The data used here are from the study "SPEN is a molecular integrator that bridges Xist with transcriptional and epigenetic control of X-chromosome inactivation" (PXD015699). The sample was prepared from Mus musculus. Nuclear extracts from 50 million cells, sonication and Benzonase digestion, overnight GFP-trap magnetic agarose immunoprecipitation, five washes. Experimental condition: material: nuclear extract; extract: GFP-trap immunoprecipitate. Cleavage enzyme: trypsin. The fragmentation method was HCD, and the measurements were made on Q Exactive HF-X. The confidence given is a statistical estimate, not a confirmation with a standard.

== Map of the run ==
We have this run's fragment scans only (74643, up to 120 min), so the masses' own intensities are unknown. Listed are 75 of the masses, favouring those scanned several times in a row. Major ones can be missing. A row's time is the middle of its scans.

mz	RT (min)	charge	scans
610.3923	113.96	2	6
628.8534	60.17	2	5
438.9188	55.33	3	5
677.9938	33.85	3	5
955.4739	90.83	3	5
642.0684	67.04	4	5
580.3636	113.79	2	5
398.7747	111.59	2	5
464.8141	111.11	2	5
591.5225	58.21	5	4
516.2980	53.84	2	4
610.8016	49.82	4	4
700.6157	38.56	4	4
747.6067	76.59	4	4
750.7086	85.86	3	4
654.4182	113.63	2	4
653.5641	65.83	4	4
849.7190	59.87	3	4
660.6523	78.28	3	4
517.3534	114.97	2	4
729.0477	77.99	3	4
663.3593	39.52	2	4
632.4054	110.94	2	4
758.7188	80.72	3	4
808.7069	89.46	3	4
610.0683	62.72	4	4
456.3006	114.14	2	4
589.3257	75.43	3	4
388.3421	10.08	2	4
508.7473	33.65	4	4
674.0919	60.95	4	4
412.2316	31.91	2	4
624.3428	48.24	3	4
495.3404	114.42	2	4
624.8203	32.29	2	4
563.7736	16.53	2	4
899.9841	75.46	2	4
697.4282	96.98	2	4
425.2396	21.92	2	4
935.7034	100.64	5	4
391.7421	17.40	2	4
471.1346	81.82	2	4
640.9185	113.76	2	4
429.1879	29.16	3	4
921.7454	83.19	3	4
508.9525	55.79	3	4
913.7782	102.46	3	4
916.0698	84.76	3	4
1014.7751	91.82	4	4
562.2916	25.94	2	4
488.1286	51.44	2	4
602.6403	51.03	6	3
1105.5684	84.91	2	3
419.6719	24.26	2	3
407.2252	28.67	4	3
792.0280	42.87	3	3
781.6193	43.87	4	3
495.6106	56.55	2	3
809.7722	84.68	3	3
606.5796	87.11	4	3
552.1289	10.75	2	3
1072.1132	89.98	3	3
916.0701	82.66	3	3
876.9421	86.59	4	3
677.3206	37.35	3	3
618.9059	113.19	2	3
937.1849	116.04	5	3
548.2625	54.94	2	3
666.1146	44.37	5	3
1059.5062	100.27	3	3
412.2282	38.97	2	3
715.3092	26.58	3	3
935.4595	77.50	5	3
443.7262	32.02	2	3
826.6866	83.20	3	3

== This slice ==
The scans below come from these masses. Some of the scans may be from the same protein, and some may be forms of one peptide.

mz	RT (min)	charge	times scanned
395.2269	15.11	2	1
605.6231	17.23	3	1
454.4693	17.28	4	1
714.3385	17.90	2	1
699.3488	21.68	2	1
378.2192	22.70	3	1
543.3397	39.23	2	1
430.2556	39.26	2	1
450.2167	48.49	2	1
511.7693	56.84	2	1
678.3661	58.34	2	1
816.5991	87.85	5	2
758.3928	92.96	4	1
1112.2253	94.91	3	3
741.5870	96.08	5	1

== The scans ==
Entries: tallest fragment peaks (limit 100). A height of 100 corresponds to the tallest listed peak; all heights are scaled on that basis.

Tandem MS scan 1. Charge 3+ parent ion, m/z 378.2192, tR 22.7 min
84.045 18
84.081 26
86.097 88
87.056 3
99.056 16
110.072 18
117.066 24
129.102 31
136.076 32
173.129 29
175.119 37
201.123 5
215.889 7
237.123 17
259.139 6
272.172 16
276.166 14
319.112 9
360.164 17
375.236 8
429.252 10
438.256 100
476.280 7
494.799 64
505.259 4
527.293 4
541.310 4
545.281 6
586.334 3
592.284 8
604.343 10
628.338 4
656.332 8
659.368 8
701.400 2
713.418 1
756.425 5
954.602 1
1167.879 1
Explained peaks: 175.119 y1, 276.166 y2, 375.236 y3, 476.280 y4, 604.343 y6, 438.256 y8^2, 494.799 y9^2, 586.334 b6, 259.139 y2-NH3, 117.066 a2, 173.129 internal SI-CO, 201.123 internal SI, 272.172 internal TR(+14.02), 86.097 imm L/I
Match: GSITR(+14.02)GATVTR
How sure: 0.90
From: KH domain-containing, RNA-binding, signal transduction-associated protein 1 (Khdrbs1, Q60749)

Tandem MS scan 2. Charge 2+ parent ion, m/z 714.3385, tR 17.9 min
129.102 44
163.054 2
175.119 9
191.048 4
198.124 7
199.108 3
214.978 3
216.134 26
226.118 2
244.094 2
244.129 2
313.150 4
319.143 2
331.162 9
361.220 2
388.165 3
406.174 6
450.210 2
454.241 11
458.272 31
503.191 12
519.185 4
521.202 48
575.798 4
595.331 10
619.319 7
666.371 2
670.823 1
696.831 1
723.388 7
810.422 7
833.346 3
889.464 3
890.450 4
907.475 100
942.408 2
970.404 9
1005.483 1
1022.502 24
Explained peaks: 175.119 y1, 361.220 y3, 458.272 y4, 595.331 y5, 666.371 y6, 723.388 y7, 810.422 y8, 907.475 y9, 454.241 y9^2, 1022.502 y10, 575.798 y11^2, 619.319 y12^2, 670.823 y13^2, 191.048 b2, 406.174 b4, 521.202 b5, 833.346 b9, 970.404 b10, 889.464 y9-H2O, 890.450 y9-NH3, 1005.483 y10-NH3, 388.165 b4-H2O, 503.191 b5-H2O, 163.054 a2, 942.408 a10, 198.124 internal SK-H2O, 216.134 internal SK, 244.129 internal KD, 313.150 internal PSGA, 319.143 internal CSK, 331.162 internal SKD, 450.210 internal PSGAH
Match: SCSKDPSGAHPSVR
How sure: 0.99
From: KH domain-containing, RNA-binding, signal transduction-associated protein 1 (Khdrbs1, Q60749)

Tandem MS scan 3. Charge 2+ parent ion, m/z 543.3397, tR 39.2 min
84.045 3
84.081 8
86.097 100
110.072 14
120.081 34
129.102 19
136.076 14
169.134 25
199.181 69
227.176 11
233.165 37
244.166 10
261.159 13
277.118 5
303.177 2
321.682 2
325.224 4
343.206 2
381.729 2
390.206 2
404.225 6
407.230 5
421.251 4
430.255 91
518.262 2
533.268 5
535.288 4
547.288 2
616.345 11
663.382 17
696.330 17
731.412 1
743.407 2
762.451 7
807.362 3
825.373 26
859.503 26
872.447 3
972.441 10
Explained peaks: 244.166 y2, 407.230 y3, 535.288 y4, 663.382 y5, 762.451 y6, 381.729 y6^2, 859.503 y7, 430.255 y7^2, 227.176 b2, 129.102 y1-H2O, 390.206 y3-NH3, 518.262 y4-NH3, 199.181 a2, 325.224 internal PVK, 616.345 internal PVKQY, 84.045 imm Q-NH3, 84.081 imm K-NH3, 86.097 imm L/I, 136.076 imm Y
Match: LIPVKQYPK
How sure: 0.99
From: KH domain-containing, RNA-binding, signal transduction-associated protein 1 (Khdrbs1, Q60749) (or a close relative)

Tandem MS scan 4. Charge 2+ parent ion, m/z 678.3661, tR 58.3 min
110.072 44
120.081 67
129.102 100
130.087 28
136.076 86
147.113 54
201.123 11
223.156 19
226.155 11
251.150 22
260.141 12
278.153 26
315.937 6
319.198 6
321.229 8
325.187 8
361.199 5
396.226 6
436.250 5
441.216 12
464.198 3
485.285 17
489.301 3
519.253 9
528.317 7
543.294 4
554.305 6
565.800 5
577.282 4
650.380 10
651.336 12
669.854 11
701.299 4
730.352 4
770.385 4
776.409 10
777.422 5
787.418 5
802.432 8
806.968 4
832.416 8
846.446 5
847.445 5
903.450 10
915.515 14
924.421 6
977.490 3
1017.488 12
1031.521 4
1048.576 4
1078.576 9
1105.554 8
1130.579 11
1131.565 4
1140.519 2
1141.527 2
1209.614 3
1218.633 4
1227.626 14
Explained peaks: 147.113 y1, 278.153 y2, 441.216 y3, 554.305 y4, 832.416 y6, 903.450 y7, 1017.488 y8, 1130.579 y9, 565.800 y9^2, 1227.626 y10, 226.155 b2, 802.432 b7, 915.515 b8, 1078.576 b9, 1209.614 b10, 129.102 y1-H2O, 130.087 y1-NH3, 260.141 y2-H2O, 321.229 b3-H2O, 436.250 b4-NH3, 669.854 precursor-NH3^2, 325.187 internal PLN, 396.226 internal PLNA, 464.198 internal NAFM, 543.294 internal PLNAF, 120.081 imm F, 136.076 imm Y
Match: KPLNAFMLYMK
How sure: 0.99
From: Transcription factor 7-like 1 (Tcf7l1, Q9Z1J1) (or a close relative)

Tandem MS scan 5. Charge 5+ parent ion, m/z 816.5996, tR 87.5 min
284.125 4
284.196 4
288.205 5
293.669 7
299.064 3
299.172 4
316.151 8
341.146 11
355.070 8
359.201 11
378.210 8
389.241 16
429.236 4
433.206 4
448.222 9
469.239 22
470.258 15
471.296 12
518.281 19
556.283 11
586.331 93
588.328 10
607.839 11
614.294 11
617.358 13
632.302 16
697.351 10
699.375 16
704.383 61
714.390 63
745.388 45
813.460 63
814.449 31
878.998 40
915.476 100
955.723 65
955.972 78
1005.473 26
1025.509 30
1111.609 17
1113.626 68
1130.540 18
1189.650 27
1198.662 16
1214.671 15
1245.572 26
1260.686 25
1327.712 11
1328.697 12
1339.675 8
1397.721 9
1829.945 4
Explained peaks: 389.241 y3, 518.281 y4, 617.358 y5, 704.383 y6, 1189.650 y10, 1260.686 y11, 699.375 y12^2, 1829.945 y16, 915.476 y16^2, 1025.509 y27^3, 1005.473 b8, 586.331 y10-H2O^2, 316.151 internal DSL, 341.146 internal PEN, 429.236 internal LSVE, 433.206 internal PSFT, 469.239 internal PENK, 632.302 internal PENKY, 745.388 internal PENKYL
Match: MEPENKYLPELM(+15.99)AEKDSLDPSFTHAMQLLSVEIEK
How sure: 0.90
From: KH domain-containing, RNA-binding, signal transduction-associated protein 1 (Khdrbs1, Q60749)

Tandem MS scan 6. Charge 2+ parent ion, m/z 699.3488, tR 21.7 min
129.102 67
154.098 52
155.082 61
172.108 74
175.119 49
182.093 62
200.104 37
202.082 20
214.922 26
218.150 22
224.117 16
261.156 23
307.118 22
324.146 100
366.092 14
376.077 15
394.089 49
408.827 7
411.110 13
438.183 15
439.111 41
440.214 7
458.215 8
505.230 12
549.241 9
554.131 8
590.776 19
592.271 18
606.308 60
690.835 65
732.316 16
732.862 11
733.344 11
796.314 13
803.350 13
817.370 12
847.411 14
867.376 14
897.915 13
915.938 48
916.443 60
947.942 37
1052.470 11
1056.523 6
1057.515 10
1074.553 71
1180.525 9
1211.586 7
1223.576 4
Explained peaks: 218.150 y2, 847.411 y7, 1074.553 y9, 606.308 y10^2, 324.146 b2, 438.183 b3, 1052.470 b8, 590.776 b9^2, 129.102 y1-H2O, 1056.523 y9-H2O, 1057.515 y9-NH3, 690.835 precursor-NH3^2
Match: WHNLSREEQAK
How sure: 0.99
From: Transcription factor 7-like 1 (Tcf7l1, Q9Z1J1)

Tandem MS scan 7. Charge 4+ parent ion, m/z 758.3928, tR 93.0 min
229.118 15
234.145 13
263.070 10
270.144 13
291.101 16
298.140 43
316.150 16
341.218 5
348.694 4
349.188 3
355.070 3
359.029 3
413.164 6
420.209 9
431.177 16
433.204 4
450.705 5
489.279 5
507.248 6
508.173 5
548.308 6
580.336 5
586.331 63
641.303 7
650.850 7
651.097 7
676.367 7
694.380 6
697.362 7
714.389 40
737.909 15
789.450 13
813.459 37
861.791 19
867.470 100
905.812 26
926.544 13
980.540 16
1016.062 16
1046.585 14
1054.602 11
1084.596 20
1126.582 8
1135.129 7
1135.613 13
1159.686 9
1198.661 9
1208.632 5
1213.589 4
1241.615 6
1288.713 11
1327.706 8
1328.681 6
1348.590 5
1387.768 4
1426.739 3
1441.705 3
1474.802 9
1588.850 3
Explained peaks: 234.145 y2, 420.209 y4, 548.308 y5, 676.367 y6, 789.450 y7, 1046.585 y9, 1159.686 y10, 580.336 y10^2, 1288.713 y11, 1387.768 y12, 694.380 y12^2, 1474.802 y13, 737.909 y13^2, 980.540 y17^2, 1016.062 y18^2, 1084.596 y19^2, 1135.129 y20^2, 1208.632 y21^2, 867.470 y23^3, 905.812 y24^3, 316.150 b3, 431.177 b4, 1126.582 y20-NH3^2, 298.140 b3-H2O, 413.164 b4-H2O, 229.118 internal LD, 641.303 internal PSFTHA
Match: DSLDPSFTHAMQLLSVEIEKIQKGESK
How sure: 0.99
From: KH domain-containing, RNA-binding, signal transduction-associated protein 1 (Khdrbs1, Q60749)

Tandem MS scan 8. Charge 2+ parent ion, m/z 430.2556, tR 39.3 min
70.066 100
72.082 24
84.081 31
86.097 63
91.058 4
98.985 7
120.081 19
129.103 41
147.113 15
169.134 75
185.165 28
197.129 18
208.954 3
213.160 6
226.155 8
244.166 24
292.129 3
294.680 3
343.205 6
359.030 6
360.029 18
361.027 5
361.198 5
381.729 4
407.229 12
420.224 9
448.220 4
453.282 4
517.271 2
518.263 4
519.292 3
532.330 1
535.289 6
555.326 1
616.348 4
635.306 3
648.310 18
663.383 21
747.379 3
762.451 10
Against scan 3, this peptide measures about 226.17 Da lighter. The peaks in common include that scan's y2, y3, y4, y5, y6 and y6^2.
Explained peaks: 147.113 y1, 244.166 y2, 407.229 y3, 535.289 y4, 663.383 y5, 762.451 y6, 381.729 y6^2, 197.129 b2, 453.282 b4, 616.348 b5, 129.103 y1-H2O, 226.155 y2-H2O, 518.263 y4-NH3, 169.134 a2, 292.129 internal QY, 420.224 internal KQY, 519.292 internal VKQY, 70.066 imm P, 72.082 imm V, 84.081 imm K-NH3
Match: PVKQYPK
How sure: 0.99
From: KH domain-containing, RNA-binding, signal transduction-associated protein 1 (Khdrbs1, Q60749) (or a close relative)

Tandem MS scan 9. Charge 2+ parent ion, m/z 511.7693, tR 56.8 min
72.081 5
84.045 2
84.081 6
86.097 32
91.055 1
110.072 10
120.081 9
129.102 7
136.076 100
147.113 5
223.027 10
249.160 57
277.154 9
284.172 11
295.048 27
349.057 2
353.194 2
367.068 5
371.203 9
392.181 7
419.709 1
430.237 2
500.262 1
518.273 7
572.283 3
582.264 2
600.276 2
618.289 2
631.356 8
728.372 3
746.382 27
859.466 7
Explained peaks: 147.113 y1, 284.172 y2, 371.203 y3, 518.273 y4, 631.356 y5, 746.382 y6, 859.466 y7, 430.237 y7^2, 277.154 b2, 392.181 b3, 129.102 y1-H2O, 353.194 y3-H2O, 500.262 y4-H2O, 728.372 y6-H2O, 249.160 a2, 84.081 imm K-NH3, 86.097 imm L/I, 110.072 imm H, 120.081 imm F, 136.076 imm Y
Match: YLDLFSHK
How sure: 0.99
From: KH domain-containing, RNA-binding, signal transduction-associated protein 1 (Khdrbs1, Q60749)

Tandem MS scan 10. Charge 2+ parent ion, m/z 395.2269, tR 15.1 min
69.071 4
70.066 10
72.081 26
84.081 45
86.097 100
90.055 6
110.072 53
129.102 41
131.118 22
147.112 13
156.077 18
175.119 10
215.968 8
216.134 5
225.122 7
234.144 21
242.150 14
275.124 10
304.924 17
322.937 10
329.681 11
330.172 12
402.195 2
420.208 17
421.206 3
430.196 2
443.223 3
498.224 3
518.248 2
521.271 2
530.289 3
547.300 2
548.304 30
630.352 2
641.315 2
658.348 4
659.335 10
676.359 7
Compared with scan 7, this peptide measures about 2241.10 Da lighter. The peaks in common include that scan's y2, y4, y5 and y6.
Explained peaks: 147.112 y1, 234.144 y2, 420.208 y4, 548.304 y5, 676.359 y6, 242.150 b2, 129.102 y1-H2O, 216.134 y2-H2O, 402.195 y4-H2O, 530.289 y5-H2O, 658.348 y6-H2O, 659.335 y6-NH3, 329.681 y6-H2O^2, 330.172 y6-NH3^2, 225.122 b2-NH3, 443.223 internal QKGE, 84.081 imm K-NH3, 86.097 imm L/I
Match: IQKGESK
How sure: 0.99
From: KH domain-containing, RNA-binding, signal transduction-associated protein 1 (Khdrbs1, Q60749)

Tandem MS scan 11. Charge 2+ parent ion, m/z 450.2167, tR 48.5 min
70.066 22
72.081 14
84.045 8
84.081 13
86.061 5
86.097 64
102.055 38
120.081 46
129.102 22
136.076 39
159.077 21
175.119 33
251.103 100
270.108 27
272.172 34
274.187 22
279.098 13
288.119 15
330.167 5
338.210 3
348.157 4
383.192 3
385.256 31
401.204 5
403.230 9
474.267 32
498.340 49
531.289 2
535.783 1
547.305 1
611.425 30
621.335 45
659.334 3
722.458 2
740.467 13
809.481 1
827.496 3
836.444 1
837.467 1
Explained peaks: 175.119 y1, 274.187 y2, 403.230 y3, 474.267 y4, 621.335 y5, 279.098 b2, 251.103 a2, 348.157 internal FAE, 72.081 imm V, 84.045 imm E-H2O, 102.055 imm E, 120.081 imm F, 136.076 imm Y
Match: DYFAEVR
How sure: 0.99
From: Transcription factor 7-like 1 (Tcf7l1, Q9Z1J1)
Apparently also in the isolation window: ASELLLPR [z=2] - 159.077 b2, 272.172 y2, 288.119 b3, 385.256 y3, 401.204 b4, 498.340 y4, 611.425 y5, 740.467 y6, 827.496 y7

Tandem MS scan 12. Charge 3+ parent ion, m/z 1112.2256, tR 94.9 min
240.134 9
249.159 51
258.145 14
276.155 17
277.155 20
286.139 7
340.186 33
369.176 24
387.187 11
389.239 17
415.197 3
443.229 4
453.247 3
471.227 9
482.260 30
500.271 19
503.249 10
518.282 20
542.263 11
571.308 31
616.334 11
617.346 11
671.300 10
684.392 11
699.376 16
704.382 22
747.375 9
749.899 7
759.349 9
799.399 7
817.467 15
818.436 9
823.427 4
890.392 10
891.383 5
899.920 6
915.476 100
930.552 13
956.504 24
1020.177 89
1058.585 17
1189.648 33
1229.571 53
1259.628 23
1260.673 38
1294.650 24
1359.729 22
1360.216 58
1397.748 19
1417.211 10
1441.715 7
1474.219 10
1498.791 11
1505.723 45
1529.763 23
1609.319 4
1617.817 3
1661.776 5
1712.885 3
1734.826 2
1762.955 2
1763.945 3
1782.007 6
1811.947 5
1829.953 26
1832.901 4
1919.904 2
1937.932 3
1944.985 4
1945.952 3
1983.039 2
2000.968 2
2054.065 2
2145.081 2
Against scan 5, this peptide measures about 744.31 Da lighter. The peaks in common include that scan's y3, y4, y5, y6, y10, y12^2, y16 and y16^2.
Explained peaks: 276.155 y2, 389.239 y3, 518.282 y4, 617.346 y5, 704.382 y6, 817.467 y7, 930.552 y8, 1189.648 y10, 1397.748 y12, 699.376 y12^2, 1498.791 y13, 749.899 y13^2, 823.427 y14^2, 1829.953 y16, 915.476 y16^2, 1944.985 y17, 2145.081 y19, 1294.650 y23^2, 1529.763 y27^2, 1020.177 y27^3, 277.155 b2, 503.249 b4, 616.334 b5, 747.375 b6, 1505.723 b13, 1937.932 b17, 258.145 y2-H2O, 500.271 y4-H2O, 1811.947 y16-H2O, 1919.904 b17-H2O, 249.159 a2, 340.186 internal LPE, 471.227 internal PELM, 542.263 internal PELMA
Match: YLPELMAEKDSLDPSFTHAMQLLSVEIEK
How sure: 0.99
From: KH domain-containing, RNA-binding, signal transduction-associated protein 1 (Khdrbs1, Q60749)

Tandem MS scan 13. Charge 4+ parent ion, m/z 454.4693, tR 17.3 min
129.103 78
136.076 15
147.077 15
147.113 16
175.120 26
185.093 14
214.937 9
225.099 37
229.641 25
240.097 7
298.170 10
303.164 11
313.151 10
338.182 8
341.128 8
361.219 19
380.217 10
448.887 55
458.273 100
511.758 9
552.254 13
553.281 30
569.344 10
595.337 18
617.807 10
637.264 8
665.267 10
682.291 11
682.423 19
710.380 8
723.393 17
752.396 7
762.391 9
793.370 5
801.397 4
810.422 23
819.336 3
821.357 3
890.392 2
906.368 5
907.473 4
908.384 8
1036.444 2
Relative to scan 2, the neutral mass is about 387.19 Da heavier. Recurring here: that scan's y1, y3, y4, y5, y7, y8 and y9. Moved by the same mass: scan 2's b4 to 793.370 (b8 here), b5 to 908.384 (b9 here).
Explained peaks: 175.120 y1, 361.219 y3, 458.273 y4, 229.641 y4^2, 595.337 y5, 298.170 y5^2, 723.393 y7, 810.422 y8, 907.473 y9, 303.164 y9^3, 511.758 y10^2, 665.267 b7, 793.370 b8, 908.384 b9, 890.392 b9-H2O, 147.077 a2, 185.093 internal PS, 313.151 internal PSGA
Match: SSGRSCSKDPSGAHPSVR
How sure: 0.99
From: KH domain-containing, RNA-binding, signal transduction-associated protein 1 (Khdrbs1, Q60749)

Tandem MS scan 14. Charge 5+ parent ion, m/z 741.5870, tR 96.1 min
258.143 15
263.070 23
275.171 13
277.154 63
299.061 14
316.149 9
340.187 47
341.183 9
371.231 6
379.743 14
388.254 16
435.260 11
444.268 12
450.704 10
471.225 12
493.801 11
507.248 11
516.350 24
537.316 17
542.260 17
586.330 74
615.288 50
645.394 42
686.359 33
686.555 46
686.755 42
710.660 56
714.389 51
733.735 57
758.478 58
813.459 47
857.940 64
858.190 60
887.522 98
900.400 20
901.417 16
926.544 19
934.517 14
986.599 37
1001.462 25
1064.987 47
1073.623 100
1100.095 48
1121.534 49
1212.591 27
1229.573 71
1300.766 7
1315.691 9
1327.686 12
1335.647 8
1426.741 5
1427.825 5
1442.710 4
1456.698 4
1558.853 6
Against scan 12, this peptide measures about 369.24 Da heavier. The peaks in common include that scan's b2. Moved by the same mass: scan 12's y2 to 645.394 (y5 here), y3 to 758.478 (y6 here), y4 to 887.522 (y7 here), y5 to 986.599 (y8 here), y6 to 1073.623 (y9 here).
Explained peaks: 275.171 y2, 388.254 y3, 516.350 y4, 645.394 y5, 758.478 y6, 379.743 y6^2, 887.522 y7, 444.268 y7^2, 986.599 y8, 493.801 y8^2, 1073.623 y9, 537.316 y9^2, 1427.825 y12, 934.517 y16^2, 1100.095 y19^2, 733.735 y19^3, 686.359 y30^5, 277.154 b2, 258.143 y2-NH3, 371.231 y3-NH3, 435.260 y7-H2O^2, 1064.987 b19-NH3^2, 316.149 internal DSL, 340.187 internal LPE, 471.225 internal PELM, 686.555 y30^5 13C, 686.755 y30^5 13C2
Match: YLPELMAEKDSLDPSFTHAMQLLSVEIEKIQK
How sure: 0.90
From: KH domain-containing, RNA-binding, signal transduction-associated protein 1 (Khdrbs1, Q60749)

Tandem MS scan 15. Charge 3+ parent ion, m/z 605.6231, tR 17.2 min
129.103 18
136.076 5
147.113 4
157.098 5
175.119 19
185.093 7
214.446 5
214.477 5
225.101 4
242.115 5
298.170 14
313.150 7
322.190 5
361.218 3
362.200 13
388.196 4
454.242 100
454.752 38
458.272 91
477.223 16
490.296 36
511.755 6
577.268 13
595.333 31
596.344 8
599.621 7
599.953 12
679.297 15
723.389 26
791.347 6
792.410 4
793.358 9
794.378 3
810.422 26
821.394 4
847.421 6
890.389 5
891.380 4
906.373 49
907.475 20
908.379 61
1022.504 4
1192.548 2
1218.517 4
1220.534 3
The same neutral mass as scan 13, in a different charge state and at about the same time. Shared peaks include scan 13's y3, y4, y5, y5^2, y7, y8, y9 and y10^2.
Explained peaks: 175.119 y1, 361.218 y3, 458.272 y4, 595.333 y5, 298.170 y5^2, 723.389 y7, 362.200 y7^2, 810.422 y8, 907.475 y9, 454.242 y9^2, 1022.504 y10, 511.755 y10^2, 388.196 b4, 793.358 b8, 1220.534 b13, 679.297 b14^2, 792.410 y8-H2O, 890.389 b9-H2O, 599.621 precursor-H2O^3, 599.953 precursor-NH3^3, 157.098 internal PS-CO, 185.093 internal PS, 242.115 internal PSG, 313.150 internal PSGA
Match: SSGRSCSKDPSGAHPSVR
How sure: 0.99
From: KH domain-containing, RNA-binding, signal transduction-associated protein 1 (Khdrbs1, Q60749)

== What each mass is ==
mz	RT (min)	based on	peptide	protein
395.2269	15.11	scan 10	IQKGESK	Khdrbs1
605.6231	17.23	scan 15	SSGRSCSKDPSGAHPSVR	Khdrbs1
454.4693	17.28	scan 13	SSGRSCSKDPSGAHPSVR	Khdrbs1
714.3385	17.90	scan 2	SCSKDPSGAHPSVR	Khdrbs1
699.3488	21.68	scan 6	WHNLSREEQAK	Tcf7l1
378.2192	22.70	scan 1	GSITR(+14.02)GATVTR	Khdrbs1
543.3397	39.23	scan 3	LIPVKQYPK	Khdrbs1 (or a close relative)
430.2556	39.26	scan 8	PVKQYPK	Khdrbs1 (or a close relative)
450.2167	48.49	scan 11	DYFAEVR	Tcf7l1
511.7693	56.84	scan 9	YLDLFSHK	Khdrbs1
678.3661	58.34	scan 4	KPLNAFMLYMK	Tcf7l1 (or a close relative)
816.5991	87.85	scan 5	MEPENKYLPELM(+15.99)AEKDSLDPSFTHAMQLLSVEIEK	Khdrbs1
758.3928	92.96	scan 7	DSLDPSFTHAMQLLSVEIEKIQKGESK	Khdrbs1
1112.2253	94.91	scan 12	YLPELMAEKDSLDPSFTHAMQLLSVEIEK	Khdrbs1
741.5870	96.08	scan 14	YLPELMAEKDSLDPSFTHAMQLLSVEIEKIQK	Khdrbs1

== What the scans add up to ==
- Scans 1, 2, 3, 5, 7, 8, 9, 10, 12, 13, 14 and 15: 11 peptides of KH domain-containing, RNA-binding, signal transduction-associated protein 1 (Khdrbs1, Q60749). These scans cover residues 14-31, 97-138, 145-152, 161-169 and 321-331 of its 443 residues. 2 of the peptides could also come from a close relative.
- Scans 4, 6 and 11: 3 peptides of Transcription factor 7-like 1 (Tcf7l1, Q9Z1J1). These scans cover residues 97-103, 344-354 and 380-390 of its 584 residues. 1 of the peptides could also come from a close relative.